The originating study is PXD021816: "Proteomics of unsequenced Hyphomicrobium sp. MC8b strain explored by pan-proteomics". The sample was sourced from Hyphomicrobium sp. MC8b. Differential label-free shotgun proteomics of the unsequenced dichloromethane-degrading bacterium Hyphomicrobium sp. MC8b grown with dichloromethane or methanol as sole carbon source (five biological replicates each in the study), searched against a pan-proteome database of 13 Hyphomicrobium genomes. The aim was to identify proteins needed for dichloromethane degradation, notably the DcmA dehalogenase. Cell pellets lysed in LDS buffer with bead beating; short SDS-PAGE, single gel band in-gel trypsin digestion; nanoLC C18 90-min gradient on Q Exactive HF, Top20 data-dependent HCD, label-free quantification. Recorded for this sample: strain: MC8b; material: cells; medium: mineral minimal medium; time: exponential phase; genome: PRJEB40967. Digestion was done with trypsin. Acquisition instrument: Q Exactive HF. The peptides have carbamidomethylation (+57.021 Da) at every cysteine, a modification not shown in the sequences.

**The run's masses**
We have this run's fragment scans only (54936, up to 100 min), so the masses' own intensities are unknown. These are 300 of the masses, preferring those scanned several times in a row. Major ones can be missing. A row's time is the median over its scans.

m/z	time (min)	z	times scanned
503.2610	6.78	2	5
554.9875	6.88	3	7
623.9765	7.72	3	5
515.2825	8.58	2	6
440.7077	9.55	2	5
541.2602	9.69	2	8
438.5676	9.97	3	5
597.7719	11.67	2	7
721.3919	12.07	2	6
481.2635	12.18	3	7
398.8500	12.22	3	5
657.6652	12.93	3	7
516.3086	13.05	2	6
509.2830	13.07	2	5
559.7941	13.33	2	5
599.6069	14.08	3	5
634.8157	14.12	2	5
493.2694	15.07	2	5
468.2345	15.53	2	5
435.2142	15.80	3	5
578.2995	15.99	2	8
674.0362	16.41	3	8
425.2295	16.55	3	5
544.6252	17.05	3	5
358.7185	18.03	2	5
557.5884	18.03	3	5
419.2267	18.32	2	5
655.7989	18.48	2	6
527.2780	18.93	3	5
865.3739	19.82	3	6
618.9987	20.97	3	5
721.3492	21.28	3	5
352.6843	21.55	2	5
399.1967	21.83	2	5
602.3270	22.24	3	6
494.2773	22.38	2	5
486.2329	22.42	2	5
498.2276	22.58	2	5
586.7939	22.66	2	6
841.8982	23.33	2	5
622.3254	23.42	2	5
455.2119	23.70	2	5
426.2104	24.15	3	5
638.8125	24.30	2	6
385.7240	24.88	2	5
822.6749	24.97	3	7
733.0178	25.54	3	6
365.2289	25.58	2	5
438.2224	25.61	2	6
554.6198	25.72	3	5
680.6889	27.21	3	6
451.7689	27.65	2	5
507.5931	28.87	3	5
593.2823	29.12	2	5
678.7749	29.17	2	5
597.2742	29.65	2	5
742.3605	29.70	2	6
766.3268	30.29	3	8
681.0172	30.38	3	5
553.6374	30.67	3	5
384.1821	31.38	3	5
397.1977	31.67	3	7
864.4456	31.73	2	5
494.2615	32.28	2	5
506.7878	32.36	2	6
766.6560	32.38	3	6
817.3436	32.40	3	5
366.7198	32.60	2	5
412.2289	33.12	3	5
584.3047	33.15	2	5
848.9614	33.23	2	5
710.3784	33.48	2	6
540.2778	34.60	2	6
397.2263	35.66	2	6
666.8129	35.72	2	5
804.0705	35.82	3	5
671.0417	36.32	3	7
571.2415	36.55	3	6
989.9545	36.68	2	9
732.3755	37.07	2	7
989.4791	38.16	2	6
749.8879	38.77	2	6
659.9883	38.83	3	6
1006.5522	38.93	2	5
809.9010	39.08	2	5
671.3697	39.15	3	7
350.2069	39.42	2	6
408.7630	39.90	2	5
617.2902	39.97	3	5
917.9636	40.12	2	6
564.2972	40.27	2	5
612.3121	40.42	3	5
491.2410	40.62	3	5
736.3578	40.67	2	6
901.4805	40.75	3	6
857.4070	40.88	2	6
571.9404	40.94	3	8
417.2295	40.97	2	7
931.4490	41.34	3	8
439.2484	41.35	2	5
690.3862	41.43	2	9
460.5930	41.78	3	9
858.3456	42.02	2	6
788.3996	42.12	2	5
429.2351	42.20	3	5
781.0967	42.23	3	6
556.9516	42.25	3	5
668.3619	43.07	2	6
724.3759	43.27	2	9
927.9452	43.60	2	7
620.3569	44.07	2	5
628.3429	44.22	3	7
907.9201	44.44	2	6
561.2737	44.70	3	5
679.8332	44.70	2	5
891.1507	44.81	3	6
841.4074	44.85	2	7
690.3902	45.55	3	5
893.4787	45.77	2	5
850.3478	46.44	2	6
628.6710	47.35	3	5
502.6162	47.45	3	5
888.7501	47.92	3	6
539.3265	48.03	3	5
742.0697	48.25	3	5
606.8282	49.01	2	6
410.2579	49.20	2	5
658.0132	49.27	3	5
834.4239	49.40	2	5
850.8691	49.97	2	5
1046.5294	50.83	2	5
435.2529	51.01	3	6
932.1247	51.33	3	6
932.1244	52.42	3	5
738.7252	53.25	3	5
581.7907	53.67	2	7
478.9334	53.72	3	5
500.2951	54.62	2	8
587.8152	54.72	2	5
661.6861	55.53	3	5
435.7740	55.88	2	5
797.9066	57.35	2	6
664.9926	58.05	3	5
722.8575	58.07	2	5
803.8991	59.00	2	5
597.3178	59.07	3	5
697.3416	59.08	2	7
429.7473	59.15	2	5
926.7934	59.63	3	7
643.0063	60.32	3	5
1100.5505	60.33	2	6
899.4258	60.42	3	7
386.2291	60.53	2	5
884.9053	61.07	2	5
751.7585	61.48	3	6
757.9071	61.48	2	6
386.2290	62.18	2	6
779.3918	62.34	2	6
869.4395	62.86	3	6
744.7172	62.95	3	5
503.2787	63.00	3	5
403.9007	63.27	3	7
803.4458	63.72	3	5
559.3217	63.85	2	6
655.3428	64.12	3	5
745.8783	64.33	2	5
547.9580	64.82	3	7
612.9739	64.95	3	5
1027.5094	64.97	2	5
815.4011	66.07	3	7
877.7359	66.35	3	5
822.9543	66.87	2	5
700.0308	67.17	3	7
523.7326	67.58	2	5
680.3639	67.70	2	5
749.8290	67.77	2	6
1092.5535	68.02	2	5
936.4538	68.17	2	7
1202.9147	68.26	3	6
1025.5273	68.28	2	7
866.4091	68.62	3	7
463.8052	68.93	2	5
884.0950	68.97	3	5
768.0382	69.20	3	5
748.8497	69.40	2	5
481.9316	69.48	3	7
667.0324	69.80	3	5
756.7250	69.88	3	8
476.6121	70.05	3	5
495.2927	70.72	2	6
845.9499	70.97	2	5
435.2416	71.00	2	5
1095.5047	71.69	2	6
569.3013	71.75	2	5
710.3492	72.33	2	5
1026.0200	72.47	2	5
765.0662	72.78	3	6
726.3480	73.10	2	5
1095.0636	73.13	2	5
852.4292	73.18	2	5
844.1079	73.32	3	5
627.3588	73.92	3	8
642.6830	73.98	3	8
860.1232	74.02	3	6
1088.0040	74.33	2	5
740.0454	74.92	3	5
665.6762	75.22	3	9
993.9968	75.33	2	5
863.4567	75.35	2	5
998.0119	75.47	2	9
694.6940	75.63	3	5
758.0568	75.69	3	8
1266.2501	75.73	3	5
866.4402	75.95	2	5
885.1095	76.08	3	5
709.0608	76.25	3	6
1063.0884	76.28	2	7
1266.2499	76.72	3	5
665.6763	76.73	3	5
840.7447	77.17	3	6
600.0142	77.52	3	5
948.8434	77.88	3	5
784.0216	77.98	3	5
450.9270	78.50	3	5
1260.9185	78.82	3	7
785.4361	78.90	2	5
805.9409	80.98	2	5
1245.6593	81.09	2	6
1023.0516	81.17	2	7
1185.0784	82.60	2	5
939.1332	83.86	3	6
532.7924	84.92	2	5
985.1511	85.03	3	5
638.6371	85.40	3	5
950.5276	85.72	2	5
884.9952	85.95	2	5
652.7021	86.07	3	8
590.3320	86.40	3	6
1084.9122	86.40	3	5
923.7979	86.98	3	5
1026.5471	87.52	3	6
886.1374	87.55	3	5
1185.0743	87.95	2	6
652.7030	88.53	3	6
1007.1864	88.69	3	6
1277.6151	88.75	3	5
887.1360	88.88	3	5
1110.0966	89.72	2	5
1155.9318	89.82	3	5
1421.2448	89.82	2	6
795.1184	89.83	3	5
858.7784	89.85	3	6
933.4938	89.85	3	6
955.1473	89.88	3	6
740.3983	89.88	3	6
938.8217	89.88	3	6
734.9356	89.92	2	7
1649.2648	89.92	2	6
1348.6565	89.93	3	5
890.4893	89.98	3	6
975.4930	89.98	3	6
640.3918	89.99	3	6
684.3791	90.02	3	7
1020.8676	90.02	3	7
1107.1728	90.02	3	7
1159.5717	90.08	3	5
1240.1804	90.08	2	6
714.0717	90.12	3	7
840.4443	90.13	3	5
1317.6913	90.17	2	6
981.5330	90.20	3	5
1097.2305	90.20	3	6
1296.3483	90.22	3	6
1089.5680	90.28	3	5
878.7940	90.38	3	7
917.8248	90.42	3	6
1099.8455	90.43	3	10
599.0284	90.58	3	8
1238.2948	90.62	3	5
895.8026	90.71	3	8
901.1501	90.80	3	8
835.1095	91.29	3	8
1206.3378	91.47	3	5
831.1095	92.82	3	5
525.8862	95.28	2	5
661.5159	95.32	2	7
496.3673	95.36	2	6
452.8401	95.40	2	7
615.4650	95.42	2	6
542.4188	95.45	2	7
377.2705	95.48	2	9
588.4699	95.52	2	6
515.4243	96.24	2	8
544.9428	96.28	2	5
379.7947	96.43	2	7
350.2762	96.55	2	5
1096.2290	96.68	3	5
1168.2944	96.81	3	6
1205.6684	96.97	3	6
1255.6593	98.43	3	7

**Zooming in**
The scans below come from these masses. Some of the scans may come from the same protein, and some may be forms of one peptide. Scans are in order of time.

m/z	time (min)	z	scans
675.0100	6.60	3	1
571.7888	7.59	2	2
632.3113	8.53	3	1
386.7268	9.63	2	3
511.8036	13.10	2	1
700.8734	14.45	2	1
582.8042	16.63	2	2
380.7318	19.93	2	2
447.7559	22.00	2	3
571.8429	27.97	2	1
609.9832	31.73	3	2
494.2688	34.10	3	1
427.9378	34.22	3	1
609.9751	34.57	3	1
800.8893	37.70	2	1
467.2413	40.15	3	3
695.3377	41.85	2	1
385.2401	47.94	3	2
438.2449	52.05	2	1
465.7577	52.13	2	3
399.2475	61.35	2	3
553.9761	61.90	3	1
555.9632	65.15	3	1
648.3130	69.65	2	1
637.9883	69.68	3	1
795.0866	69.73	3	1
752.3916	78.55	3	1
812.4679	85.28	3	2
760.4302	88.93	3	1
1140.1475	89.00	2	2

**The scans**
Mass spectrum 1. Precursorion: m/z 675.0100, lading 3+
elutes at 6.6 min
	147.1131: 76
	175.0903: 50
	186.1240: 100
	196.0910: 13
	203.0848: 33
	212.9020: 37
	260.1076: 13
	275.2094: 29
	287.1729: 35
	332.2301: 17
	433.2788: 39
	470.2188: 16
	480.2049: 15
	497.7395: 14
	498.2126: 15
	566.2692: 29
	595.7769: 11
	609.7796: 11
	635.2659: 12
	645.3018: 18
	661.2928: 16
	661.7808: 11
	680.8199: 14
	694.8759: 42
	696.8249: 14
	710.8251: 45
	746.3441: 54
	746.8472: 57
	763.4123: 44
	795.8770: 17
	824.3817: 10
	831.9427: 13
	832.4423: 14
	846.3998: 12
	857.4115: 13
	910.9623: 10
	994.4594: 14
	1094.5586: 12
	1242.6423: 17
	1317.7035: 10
Ranking:
1. MAGTHHAQDRSEVAVTGKK [0.99]
From: Large ribosomal subunit protein uL4 (rplD, N0B5B6, Hyphomicrobium denitrificans)
What each peak is:
mz,ion
147.11,y1
175.09,a2
186.12,GK internal
203.08,b2
260.11,b3
275.21,y2
287.17,TGK internal
332.23,y3
433.28,y4
470.22,a5
480.20,b5-H2O
498.21,b5
635.27,b6
661.29,b12++
694.88,y13++
710.83,b13++
746.34,b14++
746.85,b14++ 13C
763.41,y14++
795.88,b15++
831.94,y15++
832.44,y15++ 13C
846.40,b16++
910.96,y17++
1317.70,y12

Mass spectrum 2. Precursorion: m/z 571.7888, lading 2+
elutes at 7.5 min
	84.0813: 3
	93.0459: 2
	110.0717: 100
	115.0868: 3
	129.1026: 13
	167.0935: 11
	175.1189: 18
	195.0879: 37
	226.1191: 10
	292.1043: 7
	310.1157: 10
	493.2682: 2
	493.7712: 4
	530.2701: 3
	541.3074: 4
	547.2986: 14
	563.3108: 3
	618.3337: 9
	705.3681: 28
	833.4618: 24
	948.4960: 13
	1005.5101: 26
Ranking:
1. HGDKSAPQFR [0.99]
From: Large ribosomal subunit protein uL4 (rplD, N0B5B6, Hyphomicrobium denitrificans)
What each peak is:
mz,ion
84.08,immonium K-NH3
110.07,immonium H
167.09,a2
175.12,y1
195.09,b2
226.12,PQ internal
292.10,b3-H2O
310.12,b3
530.27,y4-NH3
547.30,y4
618.33,y5
705.37,y6
833.46,y7
948.50,y8
1005.51,y9

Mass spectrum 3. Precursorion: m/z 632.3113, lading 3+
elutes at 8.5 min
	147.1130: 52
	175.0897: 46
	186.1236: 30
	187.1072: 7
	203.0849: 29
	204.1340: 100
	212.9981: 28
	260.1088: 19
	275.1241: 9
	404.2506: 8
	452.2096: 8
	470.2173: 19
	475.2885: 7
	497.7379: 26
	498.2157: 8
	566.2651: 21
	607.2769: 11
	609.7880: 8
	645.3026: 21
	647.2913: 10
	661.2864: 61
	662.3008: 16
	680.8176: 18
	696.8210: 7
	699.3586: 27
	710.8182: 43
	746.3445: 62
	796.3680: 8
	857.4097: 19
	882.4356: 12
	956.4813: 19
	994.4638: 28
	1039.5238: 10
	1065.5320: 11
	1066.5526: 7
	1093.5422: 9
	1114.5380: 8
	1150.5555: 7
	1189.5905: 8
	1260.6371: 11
Relative to scan 1, the neutral mass is about 128.10 Da lighter. Shared peaks include that scan's b2, b3, b5, b12++, b13++, b14++ and y1. Shifted by that mass, divided by the ion's charge: that scan's y3 to 204.13 (y2 here), y14++ to 699.36 (y13++ here).
Ranking:
1. MAGTHHAQDRSEVAVTGK [0.99]
From: Large ribosomal subunit protein uL4 (rplD, N0B5B6, Hyphomicrobium denitrificans)
What each peak is:
mz,ion
147.11,y1
175.09,a2
186.12,y2-H2O
187.11,y2-NH3
203.08,b2
204.13,y2
260.11,b3
275.12,HH internal
404.25,y4
470.22,a5
475.29,y5
498.22,b5
661.29,b12++
699.36,y13++
710.82,b13++
746.34,b14++
882.44,y17++
1260.64,y12

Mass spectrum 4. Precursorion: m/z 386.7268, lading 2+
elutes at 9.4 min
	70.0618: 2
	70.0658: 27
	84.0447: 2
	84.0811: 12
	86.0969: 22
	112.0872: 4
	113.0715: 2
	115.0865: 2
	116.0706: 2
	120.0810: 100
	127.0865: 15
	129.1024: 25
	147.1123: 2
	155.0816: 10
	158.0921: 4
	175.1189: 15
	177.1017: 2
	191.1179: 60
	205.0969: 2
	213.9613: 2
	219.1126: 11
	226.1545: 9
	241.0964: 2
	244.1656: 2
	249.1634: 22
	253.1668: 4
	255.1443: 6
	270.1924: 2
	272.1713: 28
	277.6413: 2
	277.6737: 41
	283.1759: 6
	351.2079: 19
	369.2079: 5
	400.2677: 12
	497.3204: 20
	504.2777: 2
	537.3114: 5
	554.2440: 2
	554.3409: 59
Ranking:
1. AFGPKPR [0.99]
From: Large ribosomal subunit protein uL4 (rplD, N0B5B6, Hyphomicrobium denitrificans)
What each peak is:
mz,ion
70.07,immonium P
84.08,immonium K-NH3
112.09,immonium R-NH3
120.08,immonium F
127.09,GP-CO internal
155.08,GP internal
158.09,y1-NH3
175.12,y1
177.10,FG-CO internal
191.12,a2
205.10,FG internal
219.11,b2
226.15,PK internal
249.16,y4++
255.14,y2-NH3
272.17,y2
277.67,y5++
283.18,GPK internal
351.21,y6++
400.27,y3
497.32,y4
537.31,y5-NH3
554.34,y5

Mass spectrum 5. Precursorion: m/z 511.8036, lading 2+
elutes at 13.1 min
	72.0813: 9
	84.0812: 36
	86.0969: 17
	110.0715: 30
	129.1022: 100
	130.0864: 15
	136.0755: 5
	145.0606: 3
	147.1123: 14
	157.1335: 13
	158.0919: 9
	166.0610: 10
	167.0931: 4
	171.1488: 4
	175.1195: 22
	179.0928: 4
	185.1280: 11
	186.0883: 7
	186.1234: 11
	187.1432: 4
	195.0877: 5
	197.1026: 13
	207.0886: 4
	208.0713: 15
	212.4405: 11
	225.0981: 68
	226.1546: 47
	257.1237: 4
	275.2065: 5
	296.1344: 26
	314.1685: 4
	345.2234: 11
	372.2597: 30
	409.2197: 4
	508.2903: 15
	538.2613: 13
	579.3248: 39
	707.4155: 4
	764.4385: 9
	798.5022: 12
Ranking:
1. SHAIELPKK [0.99]
From: Large ribosomal subunit protein uL4 (rplD, N0B5B6, Hyphomicrobium denitrificans)
What each peak is:
mz,ion
84.08,immonium K-NH3
86.10,immonium L/I
110.07,immonium H
129.10,y1-H2O
130.09,y1-NH3
147.11,y1
197.10,a2
207.09,b2-H2O
225.10,b2
275.21,y2
296.13,b3
314.17,AIE internal
372.26,y3
409.22,b4
538.26,b5
798.50,y7

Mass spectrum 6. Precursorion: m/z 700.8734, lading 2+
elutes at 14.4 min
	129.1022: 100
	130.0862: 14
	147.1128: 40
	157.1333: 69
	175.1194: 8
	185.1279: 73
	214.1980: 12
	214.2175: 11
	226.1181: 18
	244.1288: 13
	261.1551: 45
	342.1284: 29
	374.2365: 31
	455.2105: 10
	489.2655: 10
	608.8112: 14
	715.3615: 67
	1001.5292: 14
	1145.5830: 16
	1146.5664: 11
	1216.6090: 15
Ranking:
1. IAAGSGTKPEDINK [0.99]
What each peak is:
mz,ion
129.10,y1-H2O
130.09,y1-NH3
147.11,y1
157.13,a2
185.13,b2
244.13,y2-NH3
261.16,y2
342.13,PED internal
374.24,y3
455.21,PEDI internal
489.27,y4
608.81,y12++
715.36,y6
1001.53,y9
1145.58,y11
1216.61,y12

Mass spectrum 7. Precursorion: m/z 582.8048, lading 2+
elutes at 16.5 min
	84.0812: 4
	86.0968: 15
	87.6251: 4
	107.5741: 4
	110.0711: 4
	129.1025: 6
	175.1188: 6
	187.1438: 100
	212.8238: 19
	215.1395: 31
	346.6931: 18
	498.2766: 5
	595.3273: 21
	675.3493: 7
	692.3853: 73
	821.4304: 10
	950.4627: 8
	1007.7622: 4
Ranking:
1. TLEEPPAH[Oxidation]VR [0.65]
2. TLEEPP[Oxidation]AHVR [0.05]
3. something unlisted [0.30]
From: DNA polymerase III subunit gamma/tau (dnaX, A0A1I7MVL8, Hyphomicrobium facile), if the peptide is right
What each peak is (first sequence):
mz,ion
86.10,immonium L/I
110.07,immonium H
175.12,y1
187.14,a2
215.14,b2
346.69,y6++
498.28,y4
595.33,y5
675.35,y6-NH3
692.39,y6
821.43,y7
950.46,y8

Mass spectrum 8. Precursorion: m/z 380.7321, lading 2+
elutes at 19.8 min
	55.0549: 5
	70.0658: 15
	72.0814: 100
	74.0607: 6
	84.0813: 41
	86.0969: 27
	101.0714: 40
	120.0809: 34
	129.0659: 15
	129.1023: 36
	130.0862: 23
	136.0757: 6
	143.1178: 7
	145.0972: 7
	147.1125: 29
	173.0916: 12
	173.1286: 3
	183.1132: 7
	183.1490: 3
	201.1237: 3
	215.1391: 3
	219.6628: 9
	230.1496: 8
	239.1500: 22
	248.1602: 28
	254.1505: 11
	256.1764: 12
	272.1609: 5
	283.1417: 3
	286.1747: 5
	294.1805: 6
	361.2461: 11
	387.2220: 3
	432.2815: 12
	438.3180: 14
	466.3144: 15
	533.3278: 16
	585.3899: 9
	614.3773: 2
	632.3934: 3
Ranking:
1. GAVTALTK [0.98]
From: Short-chain dehydrogenase/reductase SDR (HYPDE_31058, N0BBI3, Hyphomicrobium denitrificans)
What each peak is:
mz,ion
72.08,immonium V
74.06,immonium T
84.08,immonium K-NH3
86.10,immonium L/I
101.07,a2
129.07,b2
129.10,y1-H2O
130.09,y1-NH3
145.10,TA-CO internal
147.11,y1
173.09,TA internal
173.13,VT-CO internal
183.11,VT-H2O internal
201.12,VT internal
215.14,LT internal
230.15,y2-H2O
248.16,y2
254.15,AVT-H2O internal
272.16,AVT internal
286.17,TAL internal
361.25,y3
387.22,TALT internal
432.28,y4
533.33,y5
632.39,y6

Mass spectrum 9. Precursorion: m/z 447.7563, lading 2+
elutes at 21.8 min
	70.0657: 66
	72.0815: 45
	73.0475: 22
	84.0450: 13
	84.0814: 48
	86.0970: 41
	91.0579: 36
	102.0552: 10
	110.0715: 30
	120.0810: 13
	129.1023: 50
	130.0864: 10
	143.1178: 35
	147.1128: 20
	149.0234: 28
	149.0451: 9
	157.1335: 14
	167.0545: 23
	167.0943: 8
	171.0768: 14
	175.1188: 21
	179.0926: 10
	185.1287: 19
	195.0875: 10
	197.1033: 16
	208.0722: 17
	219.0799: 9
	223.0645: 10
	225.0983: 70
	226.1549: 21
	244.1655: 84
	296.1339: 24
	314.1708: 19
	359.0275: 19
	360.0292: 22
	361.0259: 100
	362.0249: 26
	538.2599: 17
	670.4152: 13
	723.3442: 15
Compared with scan 5, this peptide measures about 128.09 Da lighter. Shared peaks include that scan's b2, b3, b5 and y1. Moved by the same mass: that scan's y3 to 244.17 (y2 here), y7 to 670.42 (y6 here).
Ranking:
1. SHAIELPK [0.99]
From: Large ribosomal subunit protein uL4 (rplD, N0B5B6, Hyphomicrobium denitrificans)
What each peak is:
mz,ion
70.07,immonium P
84.05,immonium E-H2O
84.08,immonium K-NH3
86.10,immonium L/I
102.06,immonium E
110.07,immonium H
129.10,y1-H2O
130.09,y1-NH3
147.11,y1
197.10,a2
225.10,b2
226.15,y2-H2O
244.17,y2
296.13,b3
314.17,AIE internal
538.26,b5
670.42,y6

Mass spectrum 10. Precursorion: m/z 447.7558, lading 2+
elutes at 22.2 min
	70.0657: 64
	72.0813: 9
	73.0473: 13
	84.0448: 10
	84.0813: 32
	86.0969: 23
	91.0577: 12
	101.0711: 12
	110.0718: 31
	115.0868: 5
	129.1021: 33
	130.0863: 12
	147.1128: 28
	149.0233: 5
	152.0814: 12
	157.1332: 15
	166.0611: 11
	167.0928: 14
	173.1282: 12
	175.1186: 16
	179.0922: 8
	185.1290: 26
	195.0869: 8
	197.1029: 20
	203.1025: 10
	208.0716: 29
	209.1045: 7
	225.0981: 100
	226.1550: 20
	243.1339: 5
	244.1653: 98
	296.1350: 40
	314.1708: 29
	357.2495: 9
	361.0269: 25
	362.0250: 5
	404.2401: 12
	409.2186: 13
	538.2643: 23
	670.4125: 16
The same precursor as scan 9 and at about the same time. Shared peaks include that scan's b2, b3, b5, y1, y2 and y6.
Ranking:
1. SHAIELPK [0.99]
From: Large ribosomal subunit protein uL4 (rplD, N0B5B6, Hyphomicrobium denitrificans)
What each peak is:
mz,ion
70.07,immonium P
84.04,immonium E-H2O
84.08,immonium K-NH3
86.10,immonium L/I
110.07,immonium H
129.10,y1-H2O
130.09,y1-NH3
147.11,y1
157.13,AI-CO internal
185.13,AI internal
197.10,a2
209.10,HA internal
225.10,b2
226.16,y2-H2O
243.13,IE internal
244.17,y2
296.14,b3
314.17,AIE internal
357.25,y3
404.24,y7++
409.22,b4
538.26,b5
670.41,y6

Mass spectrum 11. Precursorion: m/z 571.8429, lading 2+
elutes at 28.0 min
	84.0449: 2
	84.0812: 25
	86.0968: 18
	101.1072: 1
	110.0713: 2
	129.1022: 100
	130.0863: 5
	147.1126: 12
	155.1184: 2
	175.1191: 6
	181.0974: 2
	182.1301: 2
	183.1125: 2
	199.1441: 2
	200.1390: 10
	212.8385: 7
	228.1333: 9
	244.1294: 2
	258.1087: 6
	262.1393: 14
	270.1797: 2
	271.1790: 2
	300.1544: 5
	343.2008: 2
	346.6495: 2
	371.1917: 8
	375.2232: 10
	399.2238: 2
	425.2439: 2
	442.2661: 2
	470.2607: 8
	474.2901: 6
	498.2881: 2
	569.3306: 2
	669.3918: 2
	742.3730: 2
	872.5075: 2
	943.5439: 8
Ranking:
1. AKAGEIVVIDK [0.99]
From: Large ribosomal subunit protein uL4 (rplD, N0B5B6, Hyphomicrobium denitrificans)
What each peak is:
mz,ion
84.04,immonium E-H2O
84.08,immonium K-NH3
86.10,immonium L/I
101.11,immonium K
129.10,y1-H2O
130.09,y1-NH3
147.11,y1
182.13,b2-H2O
183.11,b2-NH3
200.14,b2
244.13,y2-H2O
258.11,AGE internal
262.14,y2
271.18,b3
300.15,GEI internal
371.19,AGEI internal
375.22,y3
399.22,GEIV internal
474.29,y4
669.39,b7
872.51,y8
943.54,y9

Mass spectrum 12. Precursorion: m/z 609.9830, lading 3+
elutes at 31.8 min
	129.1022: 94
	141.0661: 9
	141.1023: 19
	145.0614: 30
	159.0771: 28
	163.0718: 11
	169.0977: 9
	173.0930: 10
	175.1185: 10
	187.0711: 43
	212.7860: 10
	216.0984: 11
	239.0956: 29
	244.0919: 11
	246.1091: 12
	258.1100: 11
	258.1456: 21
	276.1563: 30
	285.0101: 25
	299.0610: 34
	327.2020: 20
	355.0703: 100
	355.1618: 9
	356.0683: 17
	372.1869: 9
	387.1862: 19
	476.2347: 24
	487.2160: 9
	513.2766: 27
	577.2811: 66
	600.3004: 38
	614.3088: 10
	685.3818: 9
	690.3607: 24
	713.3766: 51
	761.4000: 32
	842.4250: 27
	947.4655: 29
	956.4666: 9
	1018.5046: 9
Ranking: not identified

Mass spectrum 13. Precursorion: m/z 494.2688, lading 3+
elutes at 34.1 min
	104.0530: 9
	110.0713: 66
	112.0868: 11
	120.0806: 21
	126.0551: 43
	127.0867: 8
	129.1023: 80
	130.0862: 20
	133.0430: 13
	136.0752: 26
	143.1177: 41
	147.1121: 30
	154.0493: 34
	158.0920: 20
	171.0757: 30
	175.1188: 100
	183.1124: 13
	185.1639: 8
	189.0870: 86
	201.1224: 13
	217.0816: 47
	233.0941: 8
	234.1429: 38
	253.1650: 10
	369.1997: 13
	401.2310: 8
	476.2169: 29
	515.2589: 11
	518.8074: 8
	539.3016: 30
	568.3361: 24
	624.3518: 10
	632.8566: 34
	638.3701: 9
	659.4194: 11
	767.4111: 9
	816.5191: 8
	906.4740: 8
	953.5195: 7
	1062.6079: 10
Ranking:
1. SEEVLREVGLGHR [0.99]
From: Putative ABC transport system ATP-binding protein (SAMN04488557_2895, A0A1I7NQP1, Hyphomicrobium facile)
What each peak is:
mz,ion
110.07,immonium H
112.09,immonium R-NH3
158.09,y1-NH3
175.12,y1
189.09,a2
217.08,b2
369.20,y3
518.81,y9++
539.30,y5
568.34,y10++
624.35,y11-NH3++
632.86,y11++
638.37,y6
767.41,y7
906.47,y8-NH3

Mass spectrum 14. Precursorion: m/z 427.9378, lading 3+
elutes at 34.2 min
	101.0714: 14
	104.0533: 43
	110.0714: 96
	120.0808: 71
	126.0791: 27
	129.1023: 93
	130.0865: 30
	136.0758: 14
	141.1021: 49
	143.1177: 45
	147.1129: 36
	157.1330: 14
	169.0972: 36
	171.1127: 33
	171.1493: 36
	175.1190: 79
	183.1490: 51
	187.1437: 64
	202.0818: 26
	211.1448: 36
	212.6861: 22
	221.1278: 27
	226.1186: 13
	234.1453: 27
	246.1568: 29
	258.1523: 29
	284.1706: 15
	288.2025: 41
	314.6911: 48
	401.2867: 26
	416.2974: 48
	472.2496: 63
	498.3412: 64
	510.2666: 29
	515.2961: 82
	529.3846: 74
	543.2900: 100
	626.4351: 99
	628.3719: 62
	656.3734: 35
Ranking:
1. LSRDALPLLRK [0.95]
From: Short-chain dehydrogenase/reductase SDR (HYPDE_31058, N0BBI3, Hyphomicrobium denitrificans)
What each peak is:
mz,ion
129.10,y1-H2O
130.09,y1-NH3
147.11,y1
416.30,y3
472.25,b4
515.30,a5
529.38,y4
543.29,b5
626.44,y5
656.37,b6

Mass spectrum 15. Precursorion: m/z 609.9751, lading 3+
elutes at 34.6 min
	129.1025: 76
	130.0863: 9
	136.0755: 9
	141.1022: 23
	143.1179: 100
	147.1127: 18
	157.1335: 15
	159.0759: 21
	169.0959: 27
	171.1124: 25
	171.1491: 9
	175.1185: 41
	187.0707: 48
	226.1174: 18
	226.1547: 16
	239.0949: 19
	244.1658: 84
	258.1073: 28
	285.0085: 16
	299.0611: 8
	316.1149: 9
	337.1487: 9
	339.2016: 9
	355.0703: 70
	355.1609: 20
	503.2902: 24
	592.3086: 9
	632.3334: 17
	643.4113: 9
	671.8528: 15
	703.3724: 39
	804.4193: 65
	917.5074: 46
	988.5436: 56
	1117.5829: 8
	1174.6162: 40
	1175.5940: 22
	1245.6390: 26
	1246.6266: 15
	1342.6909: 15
Ranking:
1. AVGEEPAGE[Methyl]GLTAEEKAR [0.45]
2. something unlisted [0.55]
From: DNA polymerase III subunit gamma/tau (dnaX, A0A1I7MVL8, Hyphomicrobium facile), if the peptide is right
What each peak is:
mz,ion
141.10,PA-CO internal
143.12,a2
159.08,GE-CO internal
169.10,PA internal
171.11,b2
175.12,y1
187.07,GE internal
226.12,PAG internal
258.11,GE[Methyl]G internal
316.11,GEE internal
355.16,EPAG internal
503.29,y4
632.33,y5
671.85,y13++
703.37,y6
804.42,y7
917.51,y8
1117.58,y10
1245.64,y12
1342.69,y13

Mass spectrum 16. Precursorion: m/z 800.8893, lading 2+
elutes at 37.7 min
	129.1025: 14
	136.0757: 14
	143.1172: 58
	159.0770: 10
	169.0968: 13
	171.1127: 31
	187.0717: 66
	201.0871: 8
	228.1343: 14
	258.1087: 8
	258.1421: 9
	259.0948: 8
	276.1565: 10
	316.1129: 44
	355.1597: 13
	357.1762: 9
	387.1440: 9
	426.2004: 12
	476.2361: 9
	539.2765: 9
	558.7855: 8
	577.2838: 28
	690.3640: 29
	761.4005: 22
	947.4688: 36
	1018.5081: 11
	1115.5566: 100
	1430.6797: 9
Ranking:
1. AVGEEPAGE[Methyl]GLTAEEK [0.45]
2. something unlisted [0.55]
From: DNA polymerase III subunit gamma/tau (dnaX, A0A1I7MVL8, Hyphomicrobium facile), if the peptide is right
What each peak is:
mz,ion
129.10,y1-H2O
143.12,a2
159.08,GE-CO internal
169.10,PA internal
171.11,b2
187.07,GE internal
201.09,GE[Methyl] internal
228.13,b3
258.11,GE[Methyl]G internal
258.14,y2-H2O
259.09,EE internal
276.16,y2
316.11,GEE internal
355.16,EPAG internal
357.18,b4
426.20,PAGE[Methyl]G internal
476.24,y4
577.28,y5
690.36,y6
947.47,y9
1018.51,y10
1115.56,y11
1430.68,y14

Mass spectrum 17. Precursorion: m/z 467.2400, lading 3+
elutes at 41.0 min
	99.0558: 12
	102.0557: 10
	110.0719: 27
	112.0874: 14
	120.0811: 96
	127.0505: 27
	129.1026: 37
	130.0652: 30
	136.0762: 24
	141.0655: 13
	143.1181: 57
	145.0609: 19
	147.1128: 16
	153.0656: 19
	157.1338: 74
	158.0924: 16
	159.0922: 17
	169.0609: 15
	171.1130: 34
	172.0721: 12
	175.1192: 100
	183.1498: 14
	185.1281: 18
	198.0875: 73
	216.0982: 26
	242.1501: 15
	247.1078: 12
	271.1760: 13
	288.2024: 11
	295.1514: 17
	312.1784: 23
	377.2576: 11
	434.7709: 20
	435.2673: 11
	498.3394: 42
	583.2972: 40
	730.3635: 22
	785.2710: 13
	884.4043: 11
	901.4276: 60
Ranking:
1. GASVAIGNFDGVHR [0.90]
From: Riboflavin biosynthesis protein (HYPDE_36628, N0B9V6, Hyphomicrobium denitrificans)
What each peak is:
mz,ion
110.07,immonium H
112.09,immonium R-NH3
120.08,immonium F
143.12,VA-CO internal
157.13,AI-CO internal
158.09,y1-NH3
171.11,VA internal
172.07,GN internal
175.12,y1
185.13,AI internal
198.09,b3-H2O
216.10,b3
242.15,AIG internal
295.15,y2-NH3
312.18,y2
583.30,y5
730.36,y6
884.40,y8-NH3
901.43,y8

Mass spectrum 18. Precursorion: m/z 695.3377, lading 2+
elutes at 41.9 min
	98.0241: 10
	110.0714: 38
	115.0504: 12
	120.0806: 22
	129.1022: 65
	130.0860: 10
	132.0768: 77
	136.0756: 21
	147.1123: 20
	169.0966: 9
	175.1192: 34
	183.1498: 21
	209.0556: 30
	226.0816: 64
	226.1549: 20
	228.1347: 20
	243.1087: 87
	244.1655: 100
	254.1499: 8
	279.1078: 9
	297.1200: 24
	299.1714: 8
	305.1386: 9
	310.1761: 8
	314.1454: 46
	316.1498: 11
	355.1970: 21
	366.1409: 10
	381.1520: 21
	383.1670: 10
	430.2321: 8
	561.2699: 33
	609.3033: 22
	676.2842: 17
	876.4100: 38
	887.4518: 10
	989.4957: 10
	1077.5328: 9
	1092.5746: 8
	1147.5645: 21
Ranking:
1. NQASITVDMGEPK [0.99]
From: Diaminopimelate epimerase (dapF, A0A1I7NSY2, Hyphomicrobium facile)
What each peak is:
mz,ion
129.10,y1-H2O
130.09,y1-NH3
147.11,y1
226.08,b2-NH3
226.15,y2-H2O
243.11,b2
244.17,y2
297.12,b3-NH3
314.15,b3
316.15,TVD internal
355.20,y3-H2O
383.17,b4-H2O
430.23,y4
561.27,y5
876.41,y8
989.50,y9
1147.56,y11

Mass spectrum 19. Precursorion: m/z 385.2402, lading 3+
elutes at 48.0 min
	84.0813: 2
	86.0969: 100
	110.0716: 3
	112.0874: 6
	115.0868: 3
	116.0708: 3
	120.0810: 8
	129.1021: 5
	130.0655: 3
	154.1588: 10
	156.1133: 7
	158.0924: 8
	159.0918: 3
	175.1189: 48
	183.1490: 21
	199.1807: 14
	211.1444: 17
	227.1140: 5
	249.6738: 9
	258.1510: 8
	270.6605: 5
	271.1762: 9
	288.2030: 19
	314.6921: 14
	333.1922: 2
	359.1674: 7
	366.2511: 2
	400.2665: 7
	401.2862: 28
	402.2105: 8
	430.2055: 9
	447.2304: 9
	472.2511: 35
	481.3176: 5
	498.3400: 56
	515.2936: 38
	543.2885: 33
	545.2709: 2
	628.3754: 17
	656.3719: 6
Relative to scan 14, this peptide measures about 128.09 Da lighter. The peaks in common include that scan's b4, b5 and b6. Shifted by that mass: scan 14's y3 to 288.20 (y2 here), y4 to 401.29 (y3 here), y5 to 498.34 (y4 here).
Ranking:
1. LSRDALPLLR [0.99]
From: Short-chain dehydrogenase/reductase SDR (HYPDE_31058, N0BBI3, Hyphomicrobium denitrificans)
What each peak is:
mz,ion
86.10,immonium L/I
112.09,immonium R-NH3
158.09,y1-NH3
175.12,y1
183.15,LP-CO internal
211.14,LP internal
249.67,y4++
271.18,y2-NH3
288.20,y2
359.17,SRD internal
401.29,y3
430.21,SRDA internal
472.25,b4
481.32,y4-NH3
498.34,y4
515.29,a5
543.29,b5
628.38,a6
656.37,b6

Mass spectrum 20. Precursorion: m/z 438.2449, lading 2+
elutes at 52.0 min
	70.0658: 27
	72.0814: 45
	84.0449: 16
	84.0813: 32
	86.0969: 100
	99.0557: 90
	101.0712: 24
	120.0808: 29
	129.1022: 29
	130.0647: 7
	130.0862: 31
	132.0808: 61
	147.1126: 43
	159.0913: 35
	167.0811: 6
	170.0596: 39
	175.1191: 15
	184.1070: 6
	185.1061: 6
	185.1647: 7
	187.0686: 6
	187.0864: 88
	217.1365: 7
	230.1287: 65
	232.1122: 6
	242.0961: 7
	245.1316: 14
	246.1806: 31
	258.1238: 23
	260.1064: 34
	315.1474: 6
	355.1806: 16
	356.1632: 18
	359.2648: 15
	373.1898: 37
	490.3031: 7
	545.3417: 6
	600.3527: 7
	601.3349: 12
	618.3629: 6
Ranking:
1. AWQMLVK [0.99]
From: DNA polymerase III subunit gamma/tau (dnaX, A0A1I7MVL8, Hyphomicrobium facile)
What each peak is:
mz,ion
72.08,immonium V
84.04,immonium Q-NH3
84.08,immonium K-NH3
86.10,immonium L/I
101.07,immonium Q
129.10,y1-H2O
130.09,y1-NH3
147.11,y1
159.09,immonium W
230.13,a2
246.18,y2
258.12,b2
359.26,y3
373.19,QML internal
490.30,y4
601.33,y5-NH3
618.36,y5

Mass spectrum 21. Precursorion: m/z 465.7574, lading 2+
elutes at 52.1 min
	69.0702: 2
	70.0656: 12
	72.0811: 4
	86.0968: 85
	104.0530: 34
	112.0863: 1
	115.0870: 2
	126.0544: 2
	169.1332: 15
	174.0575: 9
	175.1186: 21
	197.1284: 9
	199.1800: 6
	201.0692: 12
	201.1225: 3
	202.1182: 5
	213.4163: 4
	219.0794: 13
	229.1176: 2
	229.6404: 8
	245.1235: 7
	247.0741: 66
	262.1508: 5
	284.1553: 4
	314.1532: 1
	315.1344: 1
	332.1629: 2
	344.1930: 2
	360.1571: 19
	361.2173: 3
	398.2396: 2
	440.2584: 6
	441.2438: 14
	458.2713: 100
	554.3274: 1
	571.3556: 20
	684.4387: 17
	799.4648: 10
Ranking: no confident match

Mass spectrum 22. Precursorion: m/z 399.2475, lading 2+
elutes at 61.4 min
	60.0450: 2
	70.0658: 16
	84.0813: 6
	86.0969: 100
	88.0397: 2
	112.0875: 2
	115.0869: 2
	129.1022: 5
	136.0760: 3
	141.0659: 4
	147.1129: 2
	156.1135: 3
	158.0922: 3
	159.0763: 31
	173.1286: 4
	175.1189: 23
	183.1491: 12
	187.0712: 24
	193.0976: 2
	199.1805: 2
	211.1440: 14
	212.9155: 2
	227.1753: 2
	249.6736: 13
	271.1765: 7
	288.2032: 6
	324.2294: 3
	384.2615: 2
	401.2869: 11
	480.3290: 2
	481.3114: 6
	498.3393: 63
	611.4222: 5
Relative to scan 19, the neutral mass is about 356.22 Da lighter. Recurring here: scan 19's y1, y2, y3, y4 and y4++. Shifted by that mass: scan 19's b5 to 187.07 (b2 here).
Ranking:
1. DALPLLR [0.99]
From: Short-chain dehydrogenase/reductase SDR (HYPDE_31058, N0BBI3, Hyphomicrobium denitrificans)
What each peak is:
mz,ion
70.07,immonium P
86.10,immonium L/I
88.04,a1
112.09,immonium R-NH3
158.09,y1-NH3
159.08,a2
175.12,y1
183.15,LP-CO internal
187.07,b2
199.18,LL-CO internal
211.14,LP internal
227.18,LL internal
249.67,y4++
271.18,y2-NH3
288.20,y2
324.23,LPL internal
384.26,y3-NH3
401.29,y3
480.33,y4-H2O
481.31,y4-NH3
498.34,y4
611.42,y5

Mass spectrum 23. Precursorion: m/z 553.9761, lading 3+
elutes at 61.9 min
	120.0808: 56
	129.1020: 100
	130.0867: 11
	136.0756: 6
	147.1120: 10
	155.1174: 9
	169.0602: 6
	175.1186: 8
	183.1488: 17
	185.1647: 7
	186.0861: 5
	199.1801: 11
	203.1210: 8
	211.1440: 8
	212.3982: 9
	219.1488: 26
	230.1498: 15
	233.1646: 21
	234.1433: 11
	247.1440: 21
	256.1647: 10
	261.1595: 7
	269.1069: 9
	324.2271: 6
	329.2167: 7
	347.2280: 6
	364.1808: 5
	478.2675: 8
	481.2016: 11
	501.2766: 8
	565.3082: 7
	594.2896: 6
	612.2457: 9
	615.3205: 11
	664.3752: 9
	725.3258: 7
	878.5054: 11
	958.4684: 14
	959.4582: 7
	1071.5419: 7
Ranking:
1. TKVFLIDEVHMLSK [0.50]
2. TKVFIIDEVHMLSK [0.50]
From: DNA polymerase III subunit gamma/tau (dnaX, A0A1I7MVL8, Hyphomicrobium facile)
What each peak is (first sequence):
mz,ion
120.08,immonium F
129.10,y1-H2O
130.09,y1-NH3
147.11,y1
230.15,b2
234.14,y2
329.22,b3
347.23,y3
478.27,y4
481.20,DEVH internal
615.32,y5
958.47,y8
1071.54,y9

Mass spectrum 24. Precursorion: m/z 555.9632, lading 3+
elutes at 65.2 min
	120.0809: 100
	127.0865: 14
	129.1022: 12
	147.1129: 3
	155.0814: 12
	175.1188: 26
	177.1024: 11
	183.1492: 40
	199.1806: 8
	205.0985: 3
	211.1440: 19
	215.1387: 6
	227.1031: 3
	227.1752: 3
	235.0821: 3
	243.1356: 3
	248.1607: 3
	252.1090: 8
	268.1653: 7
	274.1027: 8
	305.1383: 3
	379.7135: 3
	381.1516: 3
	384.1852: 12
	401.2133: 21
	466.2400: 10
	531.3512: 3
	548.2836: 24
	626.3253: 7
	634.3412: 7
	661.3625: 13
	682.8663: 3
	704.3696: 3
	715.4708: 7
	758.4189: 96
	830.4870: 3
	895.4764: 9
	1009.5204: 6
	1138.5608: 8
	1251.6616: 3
Ranking:
1. FGPLLENHPIFPER [0.99]
From: Diaminopimelate epimerase (dapF, A0A1I7NSY2, Hyphomicrobium facile)
What each peak is:
mz,ion
120.08,immonium F
127.09,GP-CO internal
155.08,GP internal
175.12,y1
177.10,a2
183.15,PL-CO internal
199.18,LL-CO internal
205.10,b2
211.14,PL internal
215.14,LE-CO internal
227.10,PE internal
227.18,LL internal
243.14,LE internal
252.11,NH internal
268.17,GPL internal
379.71,y6++
381.15,ENH internal
384.19,y3-NH3
401.21,y3
548.28,y4
626.33,y10++
661.36,y5
682.87,y11++
704.37,PLLENH internal
758.42,y6
895.48,y7
1009.52,y8
1138.56,y9
1251.66,y10

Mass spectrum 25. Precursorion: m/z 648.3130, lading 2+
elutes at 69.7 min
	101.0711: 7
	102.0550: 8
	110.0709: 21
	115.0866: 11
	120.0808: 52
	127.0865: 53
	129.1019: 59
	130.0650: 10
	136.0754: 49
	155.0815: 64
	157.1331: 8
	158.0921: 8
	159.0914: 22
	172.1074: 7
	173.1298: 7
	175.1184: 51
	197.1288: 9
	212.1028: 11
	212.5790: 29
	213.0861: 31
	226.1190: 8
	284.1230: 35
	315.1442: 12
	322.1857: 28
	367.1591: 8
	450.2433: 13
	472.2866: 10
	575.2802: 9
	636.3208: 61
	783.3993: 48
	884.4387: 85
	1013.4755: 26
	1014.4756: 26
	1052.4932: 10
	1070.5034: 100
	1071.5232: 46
Ranking:
1. AGPGETFWQFR [0.99]
From: DUF58 domain-containing protein (SAMN04488557_0913, A0A1I7N053, Hyphomicrobium facile)
What each peak is:
mz,ion
101.07,a2
102.06,immonium E
120.08,immonium F
127.09,GP-CO internal
155.08,GP internal
158.09,y1-NH3
159.09,immonium W
175.12,y1
212.10,GPG internal
226.12,b3
284.12,PGE internal
315.14,WQ internal
322.19,y2
450.24,y3
575.28,y9-H2O++
636.32,y4
783.40,y5
884.44,y6
1013.48,y7
1014.48,y7 13C
1052.49,y8-H2O
1070.50,y8

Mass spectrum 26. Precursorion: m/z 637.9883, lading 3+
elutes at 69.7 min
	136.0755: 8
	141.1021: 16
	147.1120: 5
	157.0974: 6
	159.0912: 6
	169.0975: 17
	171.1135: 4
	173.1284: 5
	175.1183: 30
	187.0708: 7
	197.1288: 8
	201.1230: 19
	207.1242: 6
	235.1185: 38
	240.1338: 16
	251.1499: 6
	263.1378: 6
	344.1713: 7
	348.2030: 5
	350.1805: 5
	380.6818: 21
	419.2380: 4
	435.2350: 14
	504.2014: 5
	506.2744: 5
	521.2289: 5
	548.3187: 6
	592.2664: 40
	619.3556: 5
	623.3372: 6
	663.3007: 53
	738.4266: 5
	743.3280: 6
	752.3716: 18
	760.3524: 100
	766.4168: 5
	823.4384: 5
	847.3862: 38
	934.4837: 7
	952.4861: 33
Ranking:
1. LSPHLAFGEISPAACWR [0.99]
From: Deoxyribodipyrimidine photo-lyase (SAMN04488557_1080, A0A1I7N270, Hyphomicrobium facile)
What each peak is:
mz,ion
141.10,PA-CO internal
159.09,immonium W
169.10,PA internal
173.13,a2
175.12,y1
187.07,GE internal
201.12,b2
207.12,PH-CO internal
235.12,PH internal
240.13,PAA internal
251.15,HL internal
344.17,y2-NH3
348.20,PHL internal
380.68,y6++
419.24,PHLA internal
435.24,b4
504.20,y3-NH3
521.23,y3
548.32,b5
592.27,y4
619.36,b6
663.30,y5
738.43,a7
743.33,y6-NH3
760.35,y6
766.42,b7
823.44,b8
847.39,y7
934.48,b9-H2O
952.49,b9

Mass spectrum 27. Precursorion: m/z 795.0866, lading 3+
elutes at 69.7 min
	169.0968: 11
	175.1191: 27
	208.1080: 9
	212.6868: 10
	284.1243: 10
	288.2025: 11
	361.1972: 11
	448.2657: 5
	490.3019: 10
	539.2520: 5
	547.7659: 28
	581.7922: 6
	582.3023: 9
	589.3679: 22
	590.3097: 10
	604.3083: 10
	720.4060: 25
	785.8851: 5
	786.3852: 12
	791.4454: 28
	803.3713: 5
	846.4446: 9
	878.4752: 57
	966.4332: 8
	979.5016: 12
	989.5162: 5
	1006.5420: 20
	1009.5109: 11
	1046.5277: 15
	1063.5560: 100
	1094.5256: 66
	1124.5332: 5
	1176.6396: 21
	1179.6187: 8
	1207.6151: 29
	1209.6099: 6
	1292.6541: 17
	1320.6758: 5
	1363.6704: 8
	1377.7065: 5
Ranking:
1. KYRPATFDDLIGQSAMVTTLR [0.99]
From: DNA polymerase III subunit gamma/tau (dnaX, A0A1I7MVL8, Hyphomicrobium facile)
What each peak is:
mz,ion
169.10,PA internal
175.12,y1
288.20,y2
448.27,b3
490.30,y4
539.25,b9-NH3++
547.77,b9++
589.37,y5
604.31,b10++
720.41,y6
791.45,y7
878.48,y8
979.50,b8
989.52,y9-NH3
1006.54,y9
1063.56,y10
1094.53,b9
1176.64,y11
1179.62,a10
1207.62,b10
1377.71,b12

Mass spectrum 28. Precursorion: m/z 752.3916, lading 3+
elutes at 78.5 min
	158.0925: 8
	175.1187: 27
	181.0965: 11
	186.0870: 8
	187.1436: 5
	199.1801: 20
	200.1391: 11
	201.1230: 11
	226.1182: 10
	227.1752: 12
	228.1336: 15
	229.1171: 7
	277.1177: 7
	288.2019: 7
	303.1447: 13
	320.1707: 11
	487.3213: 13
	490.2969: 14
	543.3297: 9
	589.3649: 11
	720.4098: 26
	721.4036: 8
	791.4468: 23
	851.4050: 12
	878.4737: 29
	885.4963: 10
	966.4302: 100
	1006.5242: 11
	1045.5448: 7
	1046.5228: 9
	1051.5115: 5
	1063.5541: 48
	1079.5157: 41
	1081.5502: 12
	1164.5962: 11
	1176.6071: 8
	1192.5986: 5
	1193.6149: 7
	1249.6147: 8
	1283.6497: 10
Against scan 27, the neutral mass is about 128.08 Da lighter. Recurring here: that scan's y2, y4, y5, y6, y7, y8, y9 and y10. Shifted by that mass: scan 27's b8 to 851.41 (b7 here), b9 to 966.43 (b8 here), b10 to 1079.52 (b9 here), b12 to 1249.61 (b11 here).
Ranking:
1. YRPATFDDLIGQSAMVTTLR [0.99]
From: DNA polymerase III subunit gamma/tau (dnaX, A0A1I7MVL8, Hyphomicrobium facile)
What each peak is:
mz,ion
158.09,y1-NH3
175.12,y1
186.09,GQ internal
199.18,LI-CO internal
201.12,VT internal
227.18,LI internal
229.12,DL internal
288.20,y2
303.14,b2-NH3
320.17,b2
490.30,y4
589.36,y5
720.41,y6
791.45,y7
851.41,b7
878.47,y8
966.43,b8
1006.52,y9
1045.54,y10-H2O
1046.52,y10-NH3
1051.51,a9
1063.55,y10
1079.52,b9
1164.60,a10
1192.60,b10
1249.61,b11

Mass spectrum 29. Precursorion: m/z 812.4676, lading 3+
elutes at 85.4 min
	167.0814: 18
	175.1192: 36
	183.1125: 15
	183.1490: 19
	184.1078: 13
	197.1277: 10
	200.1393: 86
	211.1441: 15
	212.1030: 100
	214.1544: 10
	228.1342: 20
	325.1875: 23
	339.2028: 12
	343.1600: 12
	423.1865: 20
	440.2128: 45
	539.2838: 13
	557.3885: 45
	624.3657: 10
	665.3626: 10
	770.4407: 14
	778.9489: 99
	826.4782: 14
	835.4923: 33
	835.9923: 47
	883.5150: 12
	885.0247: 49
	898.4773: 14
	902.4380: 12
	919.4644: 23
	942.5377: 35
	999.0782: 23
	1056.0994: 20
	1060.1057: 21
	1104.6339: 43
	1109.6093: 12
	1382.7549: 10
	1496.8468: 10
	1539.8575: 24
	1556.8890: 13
Ranking:
1. NIPNIDVLPIQGINVYDILRR [0.90]
From: a variant or close relative of Large ribosomal subunit protein uL4 (rplD, N0B5B6, Hyphomicrobium denitrificans)
What each peak is:
mz,ion
175.12,y1
183.15,IP-CO internal
184.11,PN-CO internal
200.14,a2
211.14,IP internal
212.10,PN internal
228.13,b2
325.19,b3
339.20,PIQ internal
343.16,NID internal
440.21,PNID internal
539.28,PNIDV internal
557.39,y4
665.36,y11-NH3++
770.44,y13-NH3++
778.95,y13++
826.48,y14-H2O++
885.02,y15++
942.54,y16++
999.08,y17++
1056.10,y18++
1104.63,y19++
1539.86,y13-NH3
1556.89,y13

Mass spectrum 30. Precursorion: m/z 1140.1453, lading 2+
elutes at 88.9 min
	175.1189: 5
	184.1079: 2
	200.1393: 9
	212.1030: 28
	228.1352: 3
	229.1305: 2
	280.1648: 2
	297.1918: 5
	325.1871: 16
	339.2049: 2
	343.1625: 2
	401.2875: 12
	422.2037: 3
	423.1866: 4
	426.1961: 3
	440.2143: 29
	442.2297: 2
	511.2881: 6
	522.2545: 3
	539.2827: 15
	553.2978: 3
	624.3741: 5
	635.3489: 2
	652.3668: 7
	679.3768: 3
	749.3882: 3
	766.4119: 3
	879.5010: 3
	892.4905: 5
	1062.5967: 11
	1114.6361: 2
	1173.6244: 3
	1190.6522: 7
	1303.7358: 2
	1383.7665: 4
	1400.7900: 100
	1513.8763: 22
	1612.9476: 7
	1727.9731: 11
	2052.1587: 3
Compared with scan 29, this peptide measures about 156.10 Da lighter. Shared peaks include scan 29's b2, b3 and y1. Moved by the same mass: scan 29's y4 to 401.29 (y3 here), y13 to 1400.79 (y12 here).
Ranking:
1. NIPNIDVLPIQGINVYDILR [0.99]
From: a variant or close relative of Large ribosomal subunit protein uL4 (rplD, N0B5B6, Hyphomicrobium denitrificans)
What each peak is:
mz,ion
175.12,y1
184.11,PN-CO internal
200.14,a2
212.10,PN internal
228.14,b2
297.19,a3
325.19,b3
339.20,PIQ internal
343.16,NID internal
401.29,y3
422.20,b4-NH3
440.21,PNID internal
442.23,NIDV internal
539.28,PNIDV internal
652.37,y11++
679.38,y5
749.39,b7-NH3
766.41,b7
879.50,b8
892.49,y7
1062.60,y9
1173.62,y10-NH3
1190.65,y10
1303.74,y11
1383.77,y12-NH3
1400.79,y12
1513.88,y13
1612.95,y14
1727.97,y15
2052.16,y18

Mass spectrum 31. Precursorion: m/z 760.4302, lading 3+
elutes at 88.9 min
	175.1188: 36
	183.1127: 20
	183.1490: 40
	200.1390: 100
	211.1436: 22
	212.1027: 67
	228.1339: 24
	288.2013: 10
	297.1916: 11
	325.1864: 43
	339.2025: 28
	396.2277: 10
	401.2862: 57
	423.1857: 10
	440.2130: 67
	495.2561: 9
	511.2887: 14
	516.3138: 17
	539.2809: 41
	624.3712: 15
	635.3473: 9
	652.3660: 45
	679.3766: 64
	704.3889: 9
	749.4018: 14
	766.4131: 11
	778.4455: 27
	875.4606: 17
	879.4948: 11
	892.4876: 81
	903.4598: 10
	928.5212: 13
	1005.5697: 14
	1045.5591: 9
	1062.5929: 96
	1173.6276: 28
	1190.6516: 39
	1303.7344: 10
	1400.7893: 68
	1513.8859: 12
Same neutral mass as scan 30, in a different charge state and at about the same time. Shared peaks include that scan's y3, y5, y7, y9, y10, y11, y11++ and y12.
Ranking:
1. NIPNIDVLPIQGINVYDILR [0.99]
From: a variant or close relative of Large ribosomal subunit protein uL4 (rplD, N0B5B6, Hyphomicrobium denitrificans)
What each peak is:
mz,ion
175.12,y1
183.15,IP-CO internal
200.14,a2
211.14,IP internal
212.10,PN internal
228.13,b2
288.20,y2
297.19,a3
325.19,b3
339.20,PIQ internal
401.29,y3
440.21,PNID internal
516.31,y4
539.28,PNIDV internal
652.37,y11++
679.38,y5
766.41,b7
778.45,y6
875.46,y7-NH3
879.49,b8
892.49,y7
1005.57,y8
1045.56,y9-NH3
1062.59,y9
1173.63,y10-NH3
1190.65,y10
1303.73,y11
1400.79,y12

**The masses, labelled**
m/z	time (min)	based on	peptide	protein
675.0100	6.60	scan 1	MAGTHHAQDRSEVAVTGKK	rplD
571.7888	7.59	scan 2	HGDKSAPQFR	rplD
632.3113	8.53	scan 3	MAGTHHAQDRSEVAVTGK	rplD
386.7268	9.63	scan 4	AFGPKPR	rplD
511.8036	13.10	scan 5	SHAIELPKK	rplD
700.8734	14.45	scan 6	IAAGSGTKPEDINK	-
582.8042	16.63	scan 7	TLEEPPAH[Oxidation]VR (uncertain)	dnaX, if the peptide is right
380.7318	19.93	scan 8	GAVTALTK	Short-chain dehydrogenase/reductase SDR (N0BBI3)
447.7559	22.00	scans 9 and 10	SHAIELPK	rplD
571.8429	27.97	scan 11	AKAGEIVVIDK	rplD
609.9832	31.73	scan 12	unlabelled	-
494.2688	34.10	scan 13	SEEVLREVGLGHR	Putative ABC transport system ATP-binding protein (A0A1I7NQP1)
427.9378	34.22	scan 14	LSRDALPLLRK	Short-chain dehydrogenase/reductase SDR (N0BBI3)
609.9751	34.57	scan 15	AVGEEPAGE[Methyl]GLTAEEKAR (only a guess)	dnaX, if the peptide is right
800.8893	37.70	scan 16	AVGEEPAGE[Methyl]GLTAEEK (only a guess)	dnaX, if the peptide is right
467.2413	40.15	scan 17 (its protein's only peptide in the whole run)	GASVAIGNFDGVHR	Riboflavin biosynthesis protein (N0B9V6) (rests on one peptide)
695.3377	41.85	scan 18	NQASITVDMGEPK	dapF
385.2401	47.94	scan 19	LSRDALPLLR	Short-chain dehydrogenase/reductase SDR (N0BBI3)
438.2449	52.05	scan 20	AWQMLVK	dnaX
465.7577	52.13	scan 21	unlabelled	-
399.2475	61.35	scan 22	DALPLLR	Short-chain dehydrogenase/reductase SDR (N0BBI3)
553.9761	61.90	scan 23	TKVFLIDEVHMLSK (I or L uncertain)	dnaX
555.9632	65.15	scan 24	FGPLLENHPIFPER	dapF
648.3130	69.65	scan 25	AGPGETFWQFR	DUF58 domain-containing protein (A0A1I7N053)
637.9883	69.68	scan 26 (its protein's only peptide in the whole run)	LSPHLAFGEISPAACWR	Deoxyribodipyrimidine photo-lyase (A0A1I7N270) (rests on one peptide)
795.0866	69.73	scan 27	KYRPATFDDLIGQSAMVTTLR	dnaX
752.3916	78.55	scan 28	YRPATFDDLIGQSAMVTTLR	dnaX
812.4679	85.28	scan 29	NIPNIDVLPIQGINVYDILRR	a variant or close relative of rplD
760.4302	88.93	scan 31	NIPNIDVLPIQGINVYDILR	a variant or close relative of rplD
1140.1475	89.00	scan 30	NIPNIDVLPIQGINVYDILR	a variant or close relative of rplD

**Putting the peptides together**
- Scans 1, 2, 3, 4, 5, 9, 10, 11, 29, 30 and 31: 9 peptides of Large ribosomal subunit protein uL4 (rplD, N0B5B6, Hyphomicrobium denitrificans) or of its close relatives.
- Scans 8, 14, 19 and 22: 4 peptides of Short-chain dehydrogenase/reductase SDR (HYPDE_31058, N0BBI3, Hyphomicrobium denitrificans). These scans cover residues 121-131 and 160-167 of its 251 residues.
- Scans 18 and 24: 2 peptides of Diaminopimelate epimerase (dapF, A0A1I7NSY2, Hyphomicrobium facile). These scans cover residues 113-125 and 183-196 of its 289 residues.
- Scans 20, 23, 27 and 28: 4 peptides of DNA polymerase III subunit gamma/tau (dnaX, A0A1I7MVL8, Hyphomicrobium facile). These scans cover residues 30-50, 145-158 and 355-361 of its 604 residues. Scans 7, 15 and 16 may belong here too.